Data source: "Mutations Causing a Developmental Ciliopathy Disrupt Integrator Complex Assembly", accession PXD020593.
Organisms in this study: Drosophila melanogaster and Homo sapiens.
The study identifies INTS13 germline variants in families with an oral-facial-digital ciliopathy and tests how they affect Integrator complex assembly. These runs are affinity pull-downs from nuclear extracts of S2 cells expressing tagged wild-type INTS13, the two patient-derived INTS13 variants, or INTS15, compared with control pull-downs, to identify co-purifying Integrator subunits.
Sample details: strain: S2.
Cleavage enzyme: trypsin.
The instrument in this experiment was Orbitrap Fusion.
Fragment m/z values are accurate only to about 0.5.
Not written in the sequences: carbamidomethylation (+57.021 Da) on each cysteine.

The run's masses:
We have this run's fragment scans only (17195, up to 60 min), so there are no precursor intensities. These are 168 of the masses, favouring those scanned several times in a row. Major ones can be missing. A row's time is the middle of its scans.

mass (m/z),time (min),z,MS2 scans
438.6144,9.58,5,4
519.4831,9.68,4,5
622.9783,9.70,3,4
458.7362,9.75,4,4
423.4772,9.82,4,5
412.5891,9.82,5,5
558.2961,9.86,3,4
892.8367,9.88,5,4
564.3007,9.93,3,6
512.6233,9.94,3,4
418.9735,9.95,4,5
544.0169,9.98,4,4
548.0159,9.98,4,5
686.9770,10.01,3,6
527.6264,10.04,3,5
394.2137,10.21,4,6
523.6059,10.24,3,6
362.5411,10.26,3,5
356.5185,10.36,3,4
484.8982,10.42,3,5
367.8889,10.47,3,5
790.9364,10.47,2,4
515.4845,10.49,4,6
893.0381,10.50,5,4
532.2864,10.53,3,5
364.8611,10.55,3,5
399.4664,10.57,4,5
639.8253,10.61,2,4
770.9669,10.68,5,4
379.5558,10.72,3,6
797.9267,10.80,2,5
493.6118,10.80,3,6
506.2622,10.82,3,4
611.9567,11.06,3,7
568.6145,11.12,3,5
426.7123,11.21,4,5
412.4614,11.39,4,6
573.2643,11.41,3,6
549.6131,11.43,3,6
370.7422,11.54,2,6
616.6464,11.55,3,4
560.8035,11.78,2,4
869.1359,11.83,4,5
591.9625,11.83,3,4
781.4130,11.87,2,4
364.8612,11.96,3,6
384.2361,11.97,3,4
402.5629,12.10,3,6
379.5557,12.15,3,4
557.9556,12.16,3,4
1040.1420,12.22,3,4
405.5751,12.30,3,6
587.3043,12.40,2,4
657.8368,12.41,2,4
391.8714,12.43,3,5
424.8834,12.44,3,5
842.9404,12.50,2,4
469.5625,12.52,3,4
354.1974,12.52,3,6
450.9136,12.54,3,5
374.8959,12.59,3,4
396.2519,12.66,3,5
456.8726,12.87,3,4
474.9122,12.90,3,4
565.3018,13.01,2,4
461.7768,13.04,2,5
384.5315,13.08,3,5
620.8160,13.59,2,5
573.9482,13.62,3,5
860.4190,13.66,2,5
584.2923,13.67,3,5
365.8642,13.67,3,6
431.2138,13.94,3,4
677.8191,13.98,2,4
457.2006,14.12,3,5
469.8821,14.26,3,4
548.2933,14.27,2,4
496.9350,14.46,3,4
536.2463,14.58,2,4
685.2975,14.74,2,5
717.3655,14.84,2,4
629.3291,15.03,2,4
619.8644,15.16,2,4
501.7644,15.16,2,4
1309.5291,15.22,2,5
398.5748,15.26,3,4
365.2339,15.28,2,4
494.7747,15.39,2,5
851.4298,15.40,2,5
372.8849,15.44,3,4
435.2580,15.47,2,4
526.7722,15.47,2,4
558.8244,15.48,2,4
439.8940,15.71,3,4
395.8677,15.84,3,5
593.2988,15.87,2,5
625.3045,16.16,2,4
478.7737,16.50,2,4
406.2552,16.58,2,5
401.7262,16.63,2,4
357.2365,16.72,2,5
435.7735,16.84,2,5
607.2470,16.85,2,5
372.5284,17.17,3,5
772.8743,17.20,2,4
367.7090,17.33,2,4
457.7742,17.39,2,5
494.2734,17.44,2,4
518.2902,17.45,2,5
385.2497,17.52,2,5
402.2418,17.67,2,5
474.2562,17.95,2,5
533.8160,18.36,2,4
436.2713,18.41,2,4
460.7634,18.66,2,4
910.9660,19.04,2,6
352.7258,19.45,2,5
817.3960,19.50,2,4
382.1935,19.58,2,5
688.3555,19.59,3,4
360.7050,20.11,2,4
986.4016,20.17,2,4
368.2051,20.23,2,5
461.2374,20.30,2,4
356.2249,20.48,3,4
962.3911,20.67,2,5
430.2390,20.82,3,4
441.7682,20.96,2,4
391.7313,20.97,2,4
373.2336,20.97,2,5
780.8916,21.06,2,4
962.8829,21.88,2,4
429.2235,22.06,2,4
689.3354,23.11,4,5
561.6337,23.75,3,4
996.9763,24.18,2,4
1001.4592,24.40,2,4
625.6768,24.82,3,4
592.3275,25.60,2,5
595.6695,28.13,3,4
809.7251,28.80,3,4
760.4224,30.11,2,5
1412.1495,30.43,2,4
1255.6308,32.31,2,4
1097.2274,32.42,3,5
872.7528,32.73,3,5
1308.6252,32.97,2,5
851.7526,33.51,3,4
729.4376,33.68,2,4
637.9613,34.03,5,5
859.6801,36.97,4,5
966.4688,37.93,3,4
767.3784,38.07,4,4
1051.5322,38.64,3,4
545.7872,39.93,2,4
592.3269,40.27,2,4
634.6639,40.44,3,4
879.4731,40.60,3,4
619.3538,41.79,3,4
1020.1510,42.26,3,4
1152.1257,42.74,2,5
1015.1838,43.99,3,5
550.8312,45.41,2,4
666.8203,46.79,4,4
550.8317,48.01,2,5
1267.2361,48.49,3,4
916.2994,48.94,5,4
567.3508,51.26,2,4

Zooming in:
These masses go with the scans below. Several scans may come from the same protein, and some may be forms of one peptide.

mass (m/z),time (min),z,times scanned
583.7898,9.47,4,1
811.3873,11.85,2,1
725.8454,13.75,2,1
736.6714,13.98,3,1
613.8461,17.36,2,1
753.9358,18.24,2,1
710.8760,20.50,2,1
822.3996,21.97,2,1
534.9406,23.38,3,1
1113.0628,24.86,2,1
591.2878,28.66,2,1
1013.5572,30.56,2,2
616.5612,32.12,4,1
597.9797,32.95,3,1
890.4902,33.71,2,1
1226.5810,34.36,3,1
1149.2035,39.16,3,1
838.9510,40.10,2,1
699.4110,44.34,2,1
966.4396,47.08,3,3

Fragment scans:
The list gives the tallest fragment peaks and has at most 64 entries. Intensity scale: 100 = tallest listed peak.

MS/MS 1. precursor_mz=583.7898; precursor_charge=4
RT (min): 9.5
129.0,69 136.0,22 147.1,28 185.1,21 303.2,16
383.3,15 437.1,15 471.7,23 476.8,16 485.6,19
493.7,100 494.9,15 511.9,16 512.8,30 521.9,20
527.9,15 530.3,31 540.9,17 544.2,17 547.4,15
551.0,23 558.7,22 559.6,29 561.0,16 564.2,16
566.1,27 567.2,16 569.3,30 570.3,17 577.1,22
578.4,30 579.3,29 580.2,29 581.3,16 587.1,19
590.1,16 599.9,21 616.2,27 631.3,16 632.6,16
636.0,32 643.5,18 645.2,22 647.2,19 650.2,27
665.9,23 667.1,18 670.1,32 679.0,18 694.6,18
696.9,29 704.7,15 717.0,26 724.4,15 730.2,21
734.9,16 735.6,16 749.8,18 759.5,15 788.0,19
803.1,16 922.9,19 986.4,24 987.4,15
Leading candidate: SSNAKPGATGTATTTPSGEPTDKR, 90%
From: RT11968p1 (NK7.1-RA, F9W347)
Ion assignments: 303.2 is y2; 616.2 is y5; 986.4 is y9; 493.7 is y9 2+; 922.9 is y19 2+; 147.1 is a2; 987.4 is y9 isotope

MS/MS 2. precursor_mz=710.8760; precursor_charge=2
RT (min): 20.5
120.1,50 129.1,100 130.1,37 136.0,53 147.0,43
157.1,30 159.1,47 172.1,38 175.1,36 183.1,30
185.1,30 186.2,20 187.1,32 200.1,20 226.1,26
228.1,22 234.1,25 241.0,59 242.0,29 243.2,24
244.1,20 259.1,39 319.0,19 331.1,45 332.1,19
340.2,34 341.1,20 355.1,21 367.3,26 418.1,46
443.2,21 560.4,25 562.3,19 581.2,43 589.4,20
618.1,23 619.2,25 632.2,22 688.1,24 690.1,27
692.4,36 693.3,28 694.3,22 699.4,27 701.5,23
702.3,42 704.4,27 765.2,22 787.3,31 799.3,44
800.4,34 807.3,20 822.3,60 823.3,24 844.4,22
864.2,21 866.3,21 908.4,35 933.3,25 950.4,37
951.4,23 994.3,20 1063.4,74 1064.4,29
Leading candidate: NGSVLQLQYSPSK, 99%
From: RE62284p (Ced-12, Q8MS15)
Ion assignments: 147.0 is y1; 234.1 is y2; 331.1 is y3; 418.1 is y4; 581.2 is y5; 355.1 is y6 2+; 822.3 is y7; 950.4 is y8; 1063.4 is y9; 172.1 is b2; 259.1 is b3; 241.0 is b3-H2O; 443.2 is a5; 136.0 is Imm-Y; 951.4 is y8 isotope; 1064.4 is y9 isotope

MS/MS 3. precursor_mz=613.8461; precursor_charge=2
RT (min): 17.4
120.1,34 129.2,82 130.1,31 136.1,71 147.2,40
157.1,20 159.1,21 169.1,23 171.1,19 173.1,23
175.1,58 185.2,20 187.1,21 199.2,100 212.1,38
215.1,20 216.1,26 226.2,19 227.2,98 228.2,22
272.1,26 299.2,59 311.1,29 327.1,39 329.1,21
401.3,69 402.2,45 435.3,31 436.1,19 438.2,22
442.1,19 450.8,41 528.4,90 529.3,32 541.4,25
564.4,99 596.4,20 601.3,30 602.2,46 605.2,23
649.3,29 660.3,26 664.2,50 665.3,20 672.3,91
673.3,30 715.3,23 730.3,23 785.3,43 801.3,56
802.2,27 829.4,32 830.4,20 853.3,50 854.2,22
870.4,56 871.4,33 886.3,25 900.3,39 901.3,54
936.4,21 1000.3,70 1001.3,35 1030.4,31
Leading candidate: LLNTLANNTPR, 99%
From: CP60 (Map60, Q24147)
Ion assignments: 175.1 is y1; 272.1 is y2; 601.3 is y5; 672.3 is y6; 785.3 is y7; 886.3 is y8; 1000.3 is y9; 227.2 is b2; 442.1 is b4; 157.1 is y1-H2O; 199.2 is a2; 673.3 is y6 isotope; 1001.3 is y9 isotope

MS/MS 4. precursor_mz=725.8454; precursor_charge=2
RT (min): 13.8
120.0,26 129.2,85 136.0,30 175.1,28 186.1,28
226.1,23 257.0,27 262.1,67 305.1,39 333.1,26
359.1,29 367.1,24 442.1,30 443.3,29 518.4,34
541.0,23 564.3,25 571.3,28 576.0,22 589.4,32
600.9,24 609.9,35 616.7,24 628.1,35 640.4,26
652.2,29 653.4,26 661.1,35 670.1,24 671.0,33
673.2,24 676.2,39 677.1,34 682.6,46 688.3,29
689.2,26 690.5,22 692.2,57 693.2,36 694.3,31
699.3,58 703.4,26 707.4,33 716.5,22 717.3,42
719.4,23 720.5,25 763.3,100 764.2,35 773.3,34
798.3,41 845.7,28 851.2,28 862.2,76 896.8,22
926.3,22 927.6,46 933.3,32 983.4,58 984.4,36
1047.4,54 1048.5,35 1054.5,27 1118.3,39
Leading candidate: FGGAAGGAVAGAGM[+15.9949]GQR, 99%
From: Bancal protein (HnRNP-K, Q7KHL0)
Ion assignments: 175.1 is y1; 564.3 is y5; 692.2 is y7; 763.3 is y8; 862.2 is y9; 933.3 is y10; 1047.4 is y12; 1118.3 is y13; 652.2 is y16 2+; 262.1 is b3; 333.1 is b4; 589.4 is b8; 688.3 is b9; 571.3 is b8-H2O; 670.1 is b9-H2O; 798.3 is b11-H2O; 926.3 is b13-H2O; 764.2 is y8 isotope; 1048.5 is y12 isotope

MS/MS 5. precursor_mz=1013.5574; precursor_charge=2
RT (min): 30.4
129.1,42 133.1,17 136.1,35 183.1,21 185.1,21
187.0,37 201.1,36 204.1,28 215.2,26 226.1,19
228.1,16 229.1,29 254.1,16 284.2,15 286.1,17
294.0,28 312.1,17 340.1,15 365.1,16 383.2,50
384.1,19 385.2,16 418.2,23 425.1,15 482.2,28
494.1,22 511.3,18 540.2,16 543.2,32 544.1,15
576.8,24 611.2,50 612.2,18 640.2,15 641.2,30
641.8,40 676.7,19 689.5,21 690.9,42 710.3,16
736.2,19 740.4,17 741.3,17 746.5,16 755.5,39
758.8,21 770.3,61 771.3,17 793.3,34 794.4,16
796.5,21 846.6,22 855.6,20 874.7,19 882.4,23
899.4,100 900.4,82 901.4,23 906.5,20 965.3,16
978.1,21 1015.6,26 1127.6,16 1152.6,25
Leading candidate: KITSINIEPGVEVEVTIAN, 99%
From: Small ribosomal subunit protein uS10 (RpS20, P55828)
Ion assignments: 133.1 is y1; 204.1 is y2; 418.2 is y4; 1127.6 is y11; 543.2 is b5; 770.3 is b7; 899.4 is b8; 1152.6 is b11; 690.9 is b13 2+; 755.5 is b14 2+; 640.2 is b6-NH3; 882.4 is b8-NH3; 544.1 is b5 isotope; 771.3 is b7 isotope

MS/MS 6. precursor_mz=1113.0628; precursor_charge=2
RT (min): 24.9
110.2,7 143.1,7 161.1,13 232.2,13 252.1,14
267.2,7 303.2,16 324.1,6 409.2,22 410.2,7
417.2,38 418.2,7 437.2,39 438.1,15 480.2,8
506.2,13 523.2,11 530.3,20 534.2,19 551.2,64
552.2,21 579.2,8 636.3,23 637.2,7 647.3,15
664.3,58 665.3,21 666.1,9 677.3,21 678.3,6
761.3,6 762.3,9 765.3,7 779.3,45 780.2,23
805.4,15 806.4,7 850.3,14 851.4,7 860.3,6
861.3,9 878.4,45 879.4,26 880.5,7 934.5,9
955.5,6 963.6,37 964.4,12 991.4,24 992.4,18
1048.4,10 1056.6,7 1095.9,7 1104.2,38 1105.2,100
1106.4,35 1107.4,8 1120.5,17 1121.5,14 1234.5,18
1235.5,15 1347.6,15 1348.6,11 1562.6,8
Leading candidate: GSSYREGLTPVLSLLTECSR, 60%
From: Chaperone Ric-8B (RIC8B, Q9NVN3, Homo sapiens), if the peptide is right
Ion assignments: 765.3 is y6; 878.4 is y7; 232.2 is b3; 850.3 is b8; 1048.4 is b10; 1347.6 is b13; 860.3 is y7-H2O; 861.3 is y7-NH3; 934.5 is b9-NH3; 523.2 is a5; 534.2 is b5-NH3 or y4-NH3; 551.2 is y4 or b5; 1104.2 is precursor-H2O 2+; 851.4 is b8 isotope; 879.4 is y7 isotope; 1348.6 is b13 isotope

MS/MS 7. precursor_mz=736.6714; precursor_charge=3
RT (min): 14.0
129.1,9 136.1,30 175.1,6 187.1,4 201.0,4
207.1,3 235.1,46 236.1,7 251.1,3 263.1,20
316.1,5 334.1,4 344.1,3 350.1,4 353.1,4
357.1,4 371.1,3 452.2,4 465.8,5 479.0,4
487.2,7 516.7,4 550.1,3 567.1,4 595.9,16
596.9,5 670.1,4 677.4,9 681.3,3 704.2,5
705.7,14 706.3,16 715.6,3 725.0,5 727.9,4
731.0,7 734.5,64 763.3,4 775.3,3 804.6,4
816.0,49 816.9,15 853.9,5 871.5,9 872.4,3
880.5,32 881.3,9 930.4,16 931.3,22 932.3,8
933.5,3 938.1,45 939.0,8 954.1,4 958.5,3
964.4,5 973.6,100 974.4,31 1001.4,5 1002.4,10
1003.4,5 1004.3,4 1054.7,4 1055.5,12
Leading candidate: VYADEYGGYGTGSGSTRPSQR, 99%
From: Bancal protein (HnRNP-K, Q7KHL0)
Ion assignments: 175.1 is y1; 487.2 is y4; 516.7 is y10 2+; 595.9 is y12 2+; 677.4 is y13 2+; 706.3 is y14 2+; 734.5 is y15 2+; 816.0 is y16 2+; 880.5 is y17 2+; 938.1 is y18 2+; 973.6 is y19 2+; 263.1 is b2; 334.1 is b3; 958.5 is y9-NH3; 316.1 is b3-H2O; 235.1 is a2; 871.5 is y8-NH3 or y17-H2O 2+; 136.1 is Imm-Y

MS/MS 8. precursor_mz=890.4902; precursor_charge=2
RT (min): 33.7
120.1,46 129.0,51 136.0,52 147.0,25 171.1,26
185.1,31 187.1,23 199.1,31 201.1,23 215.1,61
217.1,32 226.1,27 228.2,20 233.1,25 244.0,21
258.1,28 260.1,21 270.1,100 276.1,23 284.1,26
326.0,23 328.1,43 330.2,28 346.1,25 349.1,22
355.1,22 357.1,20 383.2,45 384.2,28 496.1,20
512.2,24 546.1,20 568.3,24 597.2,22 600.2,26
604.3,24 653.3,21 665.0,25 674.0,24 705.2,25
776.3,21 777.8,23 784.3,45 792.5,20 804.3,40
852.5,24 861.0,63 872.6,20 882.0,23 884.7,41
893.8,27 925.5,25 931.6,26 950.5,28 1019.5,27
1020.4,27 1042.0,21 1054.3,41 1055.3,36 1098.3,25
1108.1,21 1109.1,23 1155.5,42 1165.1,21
Leading candidate: GLVLLETYSSLTGDALK, 99%
From: TRPL translocation defect protein 14 (Ttd14, Q7K556)
Ion assignments: 147.0 is y1; 260.1 is y2; 604.3 is y6; 804.3 is y8; 1054.3 is y10; 1155.5 is y11; 171.1 is b2; 270.1 is b3; 383.2 is b4; 496.1 is b5; 129.0 is y1-H2O; 355.1 is a4; 597.2 is a6; 136.0 is Imm-Y

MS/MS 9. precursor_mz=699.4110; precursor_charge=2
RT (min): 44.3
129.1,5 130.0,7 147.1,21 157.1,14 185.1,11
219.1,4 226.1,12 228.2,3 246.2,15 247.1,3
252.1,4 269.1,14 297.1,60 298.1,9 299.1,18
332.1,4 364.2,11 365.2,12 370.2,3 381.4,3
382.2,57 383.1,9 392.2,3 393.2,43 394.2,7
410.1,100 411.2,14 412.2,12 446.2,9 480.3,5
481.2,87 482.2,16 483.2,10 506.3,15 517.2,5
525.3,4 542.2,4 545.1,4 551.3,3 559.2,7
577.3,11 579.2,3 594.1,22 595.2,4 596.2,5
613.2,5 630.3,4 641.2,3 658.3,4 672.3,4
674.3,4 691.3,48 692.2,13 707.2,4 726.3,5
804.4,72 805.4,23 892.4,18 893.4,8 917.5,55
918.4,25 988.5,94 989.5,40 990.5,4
Leading candidate: [-17.0265]-QNAIALLNALFVK, 99%
From: RE62284p (Ced-12, Q8MS15)
Ion assignments: 147.1 is y1; 246.2 is y2; 393.2 is y3; 506.3 is y4; 577.3 is y5; 691.3 is y6; 804.4 is y7; 917.5 is y8; 988.5 is y9; 551.3 is y10 2+; 226.1 is b2; 297.1 is b3; 410.1 is b4; 481.2 is b5; 594.1 is b6; 707.2 is b7; 892.4 is b9; 129.1 is y1-H2O; 130.0 is y1-NH3; 228.2 is y2-H2O; 559.2 is y5-H2O; 674.3 is y6-NH3; 392.2 is b4-H2O; 269.1 is a3; 382.2 is a4; 394.2 is y3 isotope; 411.2 is b4 isotope; 482.2 is b5 isotope; 595.2 is b6 isotope; 692.2 is y6 isotope; 805.4 is y7 isotope; 893.4 is b9 isotope; 918.4 is y8 isotope; 989.5 is y9 isotope

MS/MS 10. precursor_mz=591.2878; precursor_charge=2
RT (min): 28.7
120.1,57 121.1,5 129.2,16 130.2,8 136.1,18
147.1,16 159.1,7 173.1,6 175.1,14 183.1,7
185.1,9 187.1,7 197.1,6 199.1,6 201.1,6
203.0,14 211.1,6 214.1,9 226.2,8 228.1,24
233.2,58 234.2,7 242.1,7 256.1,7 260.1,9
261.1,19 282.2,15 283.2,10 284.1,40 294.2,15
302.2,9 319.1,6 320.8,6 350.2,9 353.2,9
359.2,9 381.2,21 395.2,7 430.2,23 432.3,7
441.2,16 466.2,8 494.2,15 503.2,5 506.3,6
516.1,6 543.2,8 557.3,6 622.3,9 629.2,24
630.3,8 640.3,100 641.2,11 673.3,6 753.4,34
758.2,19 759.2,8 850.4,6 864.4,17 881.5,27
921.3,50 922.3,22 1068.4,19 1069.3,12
Leading candidate: IFYEGMFFK, 99%
From: Splicing factor 3A subunit 1 (Sf3a1, Q9VEP9)
Ion assignments: 147.1 is y1; 294.2 is y2; 441.2 is y3; 629.2 is y5; 758.2 is y6; 921.3 is y7; 1068.4 is y8; 261.1 is b2; 233.2 is a2; 120.1 is Imm-F; 136.1 is Imm-Y; 630.3 is y5 isotope; 759.2 is y6 isotope; 922.3 is y7 isotope; 1069.3 is y8 isotope

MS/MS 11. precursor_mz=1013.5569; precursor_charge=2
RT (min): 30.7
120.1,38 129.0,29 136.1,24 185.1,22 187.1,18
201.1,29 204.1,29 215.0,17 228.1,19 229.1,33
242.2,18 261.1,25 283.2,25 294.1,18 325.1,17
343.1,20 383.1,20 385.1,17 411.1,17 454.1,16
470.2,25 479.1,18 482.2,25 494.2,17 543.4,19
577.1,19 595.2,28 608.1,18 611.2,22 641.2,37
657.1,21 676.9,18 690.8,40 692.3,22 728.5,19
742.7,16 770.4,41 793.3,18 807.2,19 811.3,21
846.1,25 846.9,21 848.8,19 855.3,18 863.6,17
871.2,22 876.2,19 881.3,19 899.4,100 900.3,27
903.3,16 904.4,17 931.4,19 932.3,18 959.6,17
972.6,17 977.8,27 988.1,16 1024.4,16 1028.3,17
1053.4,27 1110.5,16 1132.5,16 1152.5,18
The same precursor as scan 5 and at about the same time. Recurring here: scan 5's b5, b7, b8, b11, b13 2+ and y2.
Leading candidate: KITSINIEPGVEVEVTIAN, 99%
From: Small ribosomal subunit protein uS10 (RpS20, P55828)
Ion assignments: 204.1 is y2; 242.2 is b2; 343.1 is b3; 543.4 is b5; 657.1 is b6; 770.4 is b7; 899.4 is b8; 1053.4 is b10; 1152.5 is b11; 641.2 is b12 2+; 690.8 is b13 2+; 325.1 is b3-H2O; 881.3 is b8-H2O; 900.3 is b8 isotope

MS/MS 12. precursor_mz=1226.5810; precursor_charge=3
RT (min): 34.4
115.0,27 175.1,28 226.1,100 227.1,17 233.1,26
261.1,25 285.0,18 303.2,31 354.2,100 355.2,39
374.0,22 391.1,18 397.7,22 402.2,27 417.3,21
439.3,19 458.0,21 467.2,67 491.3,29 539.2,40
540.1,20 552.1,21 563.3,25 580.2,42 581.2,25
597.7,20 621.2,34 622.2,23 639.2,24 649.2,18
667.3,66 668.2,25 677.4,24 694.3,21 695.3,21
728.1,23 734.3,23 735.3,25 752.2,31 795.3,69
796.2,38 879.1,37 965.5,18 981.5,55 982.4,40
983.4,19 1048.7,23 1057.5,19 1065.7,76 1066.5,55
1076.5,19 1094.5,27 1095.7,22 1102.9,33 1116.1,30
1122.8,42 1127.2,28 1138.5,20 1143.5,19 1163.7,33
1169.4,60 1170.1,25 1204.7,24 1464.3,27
Leading candidate: ATPQQLLNFEEYNPYLMDDSDVLWQQHVQR, 90%
From: Transcription elongation factor B polypeptide 3 (EloA, Q9VCP0)
Ion assignments: 175.1 is y1; 303.2 is y2; 402.2 is y3; 539.2 is y4; 667.3 is y5; 795.3 is y6; 981.5 is y7; 491.3 is y7 2+; 1094.5 is y8; 1065.7 is y17 2+; 1122.8 is y18 2+; 1169.4 is y28 3+; 639.2 is b6; 752.2 is b7; 285.0 is y2-H2O; 649.2 is y5-H2O; 621.2 is b6-H2O; 734.3 is b7-H2O; 735.3 is b7-NH3; 668.2 is y5 isotope; 796.2 is y6 isotope; 982.4 is y7 isotope; 1095.7 is y8 isotope

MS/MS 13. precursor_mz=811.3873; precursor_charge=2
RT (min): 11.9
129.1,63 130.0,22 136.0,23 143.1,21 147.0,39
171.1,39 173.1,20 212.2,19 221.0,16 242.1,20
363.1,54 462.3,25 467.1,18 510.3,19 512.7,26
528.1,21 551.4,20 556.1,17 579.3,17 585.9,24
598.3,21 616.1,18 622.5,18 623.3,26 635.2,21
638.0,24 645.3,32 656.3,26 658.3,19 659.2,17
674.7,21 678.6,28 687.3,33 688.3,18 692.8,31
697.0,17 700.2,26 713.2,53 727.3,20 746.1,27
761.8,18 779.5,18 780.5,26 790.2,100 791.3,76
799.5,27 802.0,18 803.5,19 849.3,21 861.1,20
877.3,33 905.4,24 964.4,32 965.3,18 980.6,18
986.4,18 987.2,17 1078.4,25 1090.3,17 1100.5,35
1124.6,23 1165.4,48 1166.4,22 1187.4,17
Leading candidate: GLATNSNSSPGSSVSEK, 99%
From: RT01152p (CG31160, A0AVX5)
Ion assignments: 147.0 is y1; 363.1 is y3; 462.3 is y4; 790.2 is y8; 877.3 is y9; 964.4 is y10; 1078.4 is y11; 1165.4 is y12; 171.1 is b2; 242.1 is b3; 658.3 is b7; 986.4 is b11; 129.1 is y1-H2O; 727.3 is b8-H2O; 143.1 is a2; 965.3 is y10 isotope; 1166.4 is y12 isotope

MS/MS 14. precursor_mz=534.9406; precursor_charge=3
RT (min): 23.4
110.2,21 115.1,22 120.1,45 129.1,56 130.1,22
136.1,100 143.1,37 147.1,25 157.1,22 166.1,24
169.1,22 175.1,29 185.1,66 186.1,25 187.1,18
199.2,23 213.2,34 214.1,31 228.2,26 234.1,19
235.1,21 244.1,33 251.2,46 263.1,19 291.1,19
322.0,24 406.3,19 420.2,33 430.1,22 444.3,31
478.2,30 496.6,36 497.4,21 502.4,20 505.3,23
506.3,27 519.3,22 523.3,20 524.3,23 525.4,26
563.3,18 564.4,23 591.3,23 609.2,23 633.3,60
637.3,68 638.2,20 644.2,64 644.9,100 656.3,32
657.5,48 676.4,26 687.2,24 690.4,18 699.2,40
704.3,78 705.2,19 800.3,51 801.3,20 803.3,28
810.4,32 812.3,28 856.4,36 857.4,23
Leading candidate: HESLGLYVANVMNR, 99%
From: CP60 (Map60, Q24147)
Ion assignments: 175.1 is y1; 420.2 is y3; 519.3 is y4; 633.3 is y5; 704.3 is y6; 803.3 is y7; 234.1 is b4 2+; 524.3 is b5; 637.3 is b6; 800.3 is b7; 157.1 is y1-H2O; 136.1 is Imm-Y; 638.2 is b6 isotope; 705.2 is y6 isotope; 801.3 is b7 isotope

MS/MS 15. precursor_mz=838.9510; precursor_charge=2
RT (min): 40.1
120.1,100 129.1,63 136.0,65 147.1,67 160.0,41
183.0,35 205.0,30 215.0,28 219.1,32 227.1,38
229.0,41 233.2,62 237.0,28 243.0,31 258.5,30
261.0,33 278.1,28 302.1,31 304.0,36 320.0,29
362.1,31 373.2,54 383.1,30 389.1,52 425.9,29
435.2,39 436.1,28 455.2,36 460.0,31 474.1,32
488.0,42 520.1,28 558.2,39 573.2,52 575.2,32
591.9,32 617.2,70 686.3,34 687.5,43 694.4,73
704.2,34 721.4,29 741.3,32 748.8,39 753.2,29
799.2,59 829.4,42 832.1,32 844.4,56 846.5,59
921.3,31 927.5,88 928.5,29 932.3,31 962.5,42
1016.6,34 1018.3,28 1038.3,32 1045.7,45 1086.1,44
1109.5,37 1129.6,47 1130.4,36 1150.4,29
Leading candidate: MTSDIAMQLIAILEK, 99%
From: Importin subunit beta (Fs(2)Ket, O18388)
Ion assignments: 147.1 is y1; 389.1 is y3; 573.2 is y5; 686.3 is y6; 927.5 is y8; 1129.6 is y10; 233.2 is b2; 320.0 is b3; 435.2 is b4; 129.1 is y1-H2O; 215.0 is b2-H2O; 302.1 is b3-H2O; 205.0 is a2; 520.1 is a5; 928.5 is y8 isotope

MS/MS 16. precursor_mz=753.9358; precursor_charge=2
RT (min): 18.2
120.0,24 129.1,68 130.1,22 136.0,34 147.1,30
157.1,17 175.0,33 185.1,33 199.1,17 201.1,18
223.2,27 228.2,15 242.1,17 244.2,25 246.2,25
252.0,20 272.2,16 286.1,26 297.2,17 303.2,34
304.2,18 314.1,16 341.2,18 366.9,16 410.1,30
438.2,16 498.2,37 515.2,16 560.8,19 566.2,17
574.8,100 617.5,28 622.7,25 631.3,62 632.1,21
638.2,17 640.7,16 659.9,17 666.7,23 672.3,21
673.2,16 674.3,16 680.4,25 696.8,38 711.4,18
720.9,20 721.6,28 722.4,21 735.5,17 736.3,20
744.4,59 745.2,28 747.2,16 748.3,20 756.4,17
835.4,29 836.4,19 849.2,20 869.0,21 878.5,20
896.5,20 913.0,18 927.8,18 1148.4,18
Leading candidate: RIIDLHSPSEIVK, 98%
From: Small ribosomal subunit protein uS10 (RpS20, P55828)
Ion assignments: 147.1 is y1; 246.2 is y2; 672.3 is y6; 896.5 is y8; 498.2 is b4; 748.3 is b6; 835.4 is b7; 1148.4 is b10; 574.8 is b10 2+; 631.3 is b11 2+; 228.2 is y2-H2O; 341.2 is y3-H2O; 878.5 is y8-H2O; 129.1 is a1; 242.1 is a2; 836.4 is b7 isotope

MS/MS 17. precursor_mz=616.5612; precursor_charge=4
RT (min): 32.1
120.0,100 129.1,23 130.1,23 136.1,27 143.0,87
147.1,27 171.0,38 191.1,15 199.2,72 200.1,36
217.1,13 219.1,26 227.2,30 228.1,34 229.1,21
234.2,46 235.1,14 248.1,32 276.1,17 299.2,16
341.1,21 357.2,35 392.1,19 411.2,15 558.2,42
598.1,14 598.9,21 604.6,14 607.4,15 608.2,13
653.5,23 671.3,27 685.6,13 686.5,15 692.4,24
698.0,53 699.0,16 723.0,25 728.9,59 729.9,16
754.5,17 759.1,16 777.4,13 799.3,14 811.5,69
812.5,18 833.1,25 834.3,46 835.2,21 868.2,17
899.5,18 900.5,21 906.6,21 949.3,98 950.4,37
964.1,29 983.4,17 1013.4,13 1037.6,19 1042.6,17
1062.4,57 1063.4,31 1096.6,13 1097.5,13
Leading candidate: NFQFDFLRPQHSLFQYFTK, 99%
From: Splicing factor 3A subunit 1 (Sf3a1, Q9VEP9)
Ion assignments: 147.1 is y1; 248.1 is y2; 558.2 is y4; 906.6 is y14 2+; 964.1 is y15 2+; 1037.6 is y16 2+; 799.3 is b6; 129.1 is y1-H2O; 234.2 is a2; 833.1 is y13 2+ or y6; 120.0 is Imm-F; 136.1 is Imm-Y

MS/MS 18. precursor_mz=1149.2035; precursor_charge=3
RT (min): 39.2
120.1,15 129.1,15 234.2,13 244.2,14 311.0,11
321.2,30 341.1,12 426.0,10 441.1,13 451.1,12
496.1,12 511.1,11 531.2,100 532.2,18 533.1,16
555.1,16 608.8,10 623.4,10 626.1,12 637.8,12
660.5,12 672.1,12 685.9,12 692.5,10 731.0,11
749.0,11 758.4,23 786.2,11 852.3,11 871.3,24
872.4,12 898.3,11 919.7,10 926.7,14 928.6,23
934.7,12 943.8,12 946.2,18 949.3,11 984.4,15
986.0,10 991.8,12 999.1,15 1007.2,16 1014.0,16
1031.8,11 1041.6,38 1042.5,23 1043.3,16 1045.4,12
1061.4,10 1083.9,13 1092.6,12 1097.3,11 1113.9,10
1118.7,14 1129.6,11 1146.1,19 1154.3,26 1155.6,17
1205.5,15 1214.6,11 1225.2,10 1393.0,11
Leading candidate: SKSEEDSADGFDSSMGANFDDVLGLLNIPISSK, 90%
From: Transcription elongation factor B polypeptide 3 (EloA, Q9VCP0)
Ion assignments: 234.2 is y2; 321.2 is y3; 531.2 is y5; 758.4 is y7; 871.3 is y8; 984.4 is y9; 1041.6 is y10; 949.3 is b9; 1097.3 is b21 2+; 129.1 is y1-H2O; 120.1 is Imm-F; 532.2 is y5 isotope; 872.4 is y8 isotope; 1042.5 is y10 isotope

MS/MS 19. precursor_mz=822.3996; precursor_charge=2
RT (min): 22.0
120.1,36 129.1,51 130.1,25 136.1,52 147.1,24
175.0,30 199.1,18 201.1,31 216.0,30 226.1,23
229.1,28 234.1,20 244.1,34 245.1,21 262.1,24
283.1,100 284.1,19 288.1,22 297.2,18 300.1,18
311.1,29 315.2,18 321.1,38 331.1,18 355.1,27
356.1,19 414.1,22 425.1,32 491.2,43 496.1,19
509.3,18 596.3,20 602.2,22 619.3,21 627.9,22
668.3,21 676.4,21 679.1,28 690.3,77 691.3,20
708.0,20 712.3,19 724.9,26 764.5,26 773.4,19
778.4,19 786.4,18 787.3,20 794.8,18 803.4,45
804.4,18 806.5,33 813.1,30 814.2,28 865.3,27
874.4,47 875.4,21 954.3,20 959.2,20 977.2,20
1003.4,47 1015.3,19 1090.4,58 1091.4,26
Leading candidate: YFNESEALAQGISSK, 99%
From: Transcription elongation factor B polypeptide 3 (EloA, Q9VCP0)
Ion assignments: 147.1 is y1; 234.1 is y2; 321.1 is y3; 491.2 is y5; 619.3 is y6; 690.3 is y7; 803.4 is y8; 874.4 is y9; 1003.4 is y10; 1090.4 is y11; 311.1 is b2; 425.1 is b3; 954.3 is b8; 129.1 is y1-H2O; 216.0 is y2-H2O; 602.2 is y6-NH3; 283.1 is a2; 120.1 is Imm-F; 691.3 is y7 isotope; 804.4 is y8 isotope; 875.4 is y9 isotope; 1091.4 is y11 isotope

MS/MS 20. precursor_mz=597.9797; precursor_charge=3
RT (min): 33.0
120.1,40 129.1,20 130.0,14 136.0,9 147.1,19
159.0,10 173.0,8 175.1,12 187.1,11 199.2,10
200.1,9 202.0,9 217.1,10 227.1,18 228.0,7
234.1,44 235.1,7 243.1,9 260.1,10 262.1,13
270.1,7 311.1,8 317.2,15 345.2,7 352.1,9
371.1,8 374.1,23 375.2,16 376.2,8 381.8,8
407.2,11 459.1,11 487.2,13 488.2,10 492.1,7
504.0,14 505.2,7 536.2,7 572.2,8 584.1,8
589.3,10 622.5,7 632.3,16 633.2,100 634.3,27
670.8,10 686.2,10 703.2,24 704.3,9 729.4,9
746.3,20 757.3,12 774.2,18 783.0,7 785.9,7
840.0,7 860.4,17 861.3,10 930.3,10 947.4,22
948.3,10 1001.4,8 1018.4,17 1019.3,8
Leading candidate: NFLEQAAASNLPEFLK, 99%
From: Importin subunit beta (Fs(2)Ket, O18388)
Ion assignments: 147.1 is y1; 260.1 is y2; 407.2 is y3; 536.2 is y4; 633.2 is y5; 317.2 is y5 2+; 746.3 is y6; 860.4 is y7; 947.4 is y8; 1018.4 is y9; 262.1 is b2; 632.3 is b5; 703.2 is b6; 774.2 is b7; 243.1 is y2-NH3; 1001.4 is y9-NH3; 686.2 is b6-NH3; 234.1 is a2; 120.1 is Imm-F; 634.3 is y5 isotope; 704.3 is b6 isotope; 861.3 is y7 isotope; 948.3 is y8 isotope; 1019.3 is y9 isotope

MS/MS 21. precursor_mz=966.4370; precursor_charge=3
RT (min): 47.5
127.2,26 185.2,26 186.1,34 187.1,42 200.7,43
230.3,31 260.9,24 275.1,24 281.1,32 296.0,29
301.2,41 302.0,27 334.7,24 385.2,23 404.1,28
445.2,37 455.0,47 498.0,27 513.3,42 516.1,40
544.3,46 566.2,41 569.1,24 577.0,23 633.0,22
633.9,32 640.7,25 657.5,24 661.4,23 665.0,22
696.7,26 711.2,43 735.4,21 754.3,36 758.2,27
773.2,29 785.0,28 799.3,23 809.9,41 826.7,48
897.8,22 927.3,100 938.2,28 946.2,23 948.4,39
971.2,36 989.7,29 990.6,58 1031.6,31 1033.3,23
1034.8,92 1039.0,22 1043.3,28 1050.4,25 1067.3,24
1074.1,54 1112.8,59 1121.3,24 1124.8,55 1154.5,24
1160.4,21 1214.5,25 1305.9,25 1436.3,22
Leading candidate: unknown

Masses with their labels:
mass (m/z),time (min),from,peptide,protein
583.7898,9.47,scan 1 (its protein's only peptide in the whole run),SSNAKPGATGTATTTPSGEPTDKR,NK7.1-RA (rests on one peptide)
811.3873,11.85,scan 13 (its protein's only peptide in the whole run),GLATNSNSSPGSSVSEK,RT01152p (A0AVX5) (rests on one peptide)
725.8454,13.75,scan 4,FGGAAGGAVAGAGM[+15.9949]GQR,HnRNP-K
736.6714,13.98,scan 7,VYADEYGGYGTGSGSTRPSQR,HnRNP-K
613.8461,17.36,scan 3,LLNTLANNTPR,Map60
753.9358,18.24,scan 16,RIIDLHSPSEIVK,RpS20
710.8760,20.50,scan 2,NGSVLQLQYSPSK,Ced-12
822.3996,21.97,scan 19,YFNESEALAQGISSK,EloA
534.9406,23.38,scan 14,HESLGLYVANVMNR,Map60
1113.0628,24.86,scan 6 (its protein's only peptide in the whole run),GSSYREGLTPVLSLLTECSR (uncertain),"RIC8B, if the peptide is right (rests on one peptide)"
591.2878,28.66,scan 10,IFYEGMFFK,Sf3a1
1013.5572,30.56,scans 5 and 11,KITSINIEPGVEVEVTIAN,RpS20
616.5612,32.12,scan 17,NFQFDFLRPQHSLFQYFTK,Sf3a1
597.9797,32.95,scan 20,NFLEQAAASNLPEFLK,Fs(2)Ket
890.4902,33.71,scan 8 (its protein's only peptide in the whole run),GLVLLETYSSLTGDALK,Ttd14 (rests on one peptide)
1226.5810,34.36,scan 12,ATPQQLLNFEEYNPYLMDDSDVLWQQHVQR,EloA
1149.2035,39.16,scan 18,SKSEEDSADGFDSSMGANFDDVLGLLNIPISSK,EloA
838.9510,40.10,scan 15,MTSDIAMQLIAILEK,Fs(2)Ket
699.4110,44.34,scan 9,[-17.0265]-QNAIALLNALFVK,Ced-12
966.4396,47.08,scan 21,no label,-

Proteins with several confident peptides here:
- Scans 2 and 9: 2 peptides of RE62284p (Ced-12, Q8MS15). These scans cover residues 78-90 and 238-250 of its 724 residues.
- Scans 3 and 14: 2 peptides of CP60 (Map60, Q24147). These scans cover residues 170-180 and 400-413 of its 440 residues.
- Scans 4 and 7: 2 peptides of Bancal protein (HnRNP-K, Q7KHL0). These scans cover residues 184-204 and 246-262 of its 508 residues.
- Scans 5, 11 and 16: 2 peptides of Small ribosomal subunit protein uS10 (RpS20, P55828). These scans cover residues 89-120 of its 120 residues.
- Scans 10 and 17: 2 peptides of Splicing factor 3A subunit 1 (Sf3a1, Q9VEP9). These scans cover residues 177-195 and 748-756 of its 784 residues.
- Scans 12, 18 and 19: 3 peptides of Transcription elongation factor B polypeptide 3 (EloA, Q9VCP0). These scans cover residues 272-304, 405-419 and 473-502 of its 643 residues.
- Scans 15 and 20: 2 peptides of Importin subunit beta (Fs(2)Ket, O18388). These scans cover residues 1-15 and 29-44 of its 884 residues.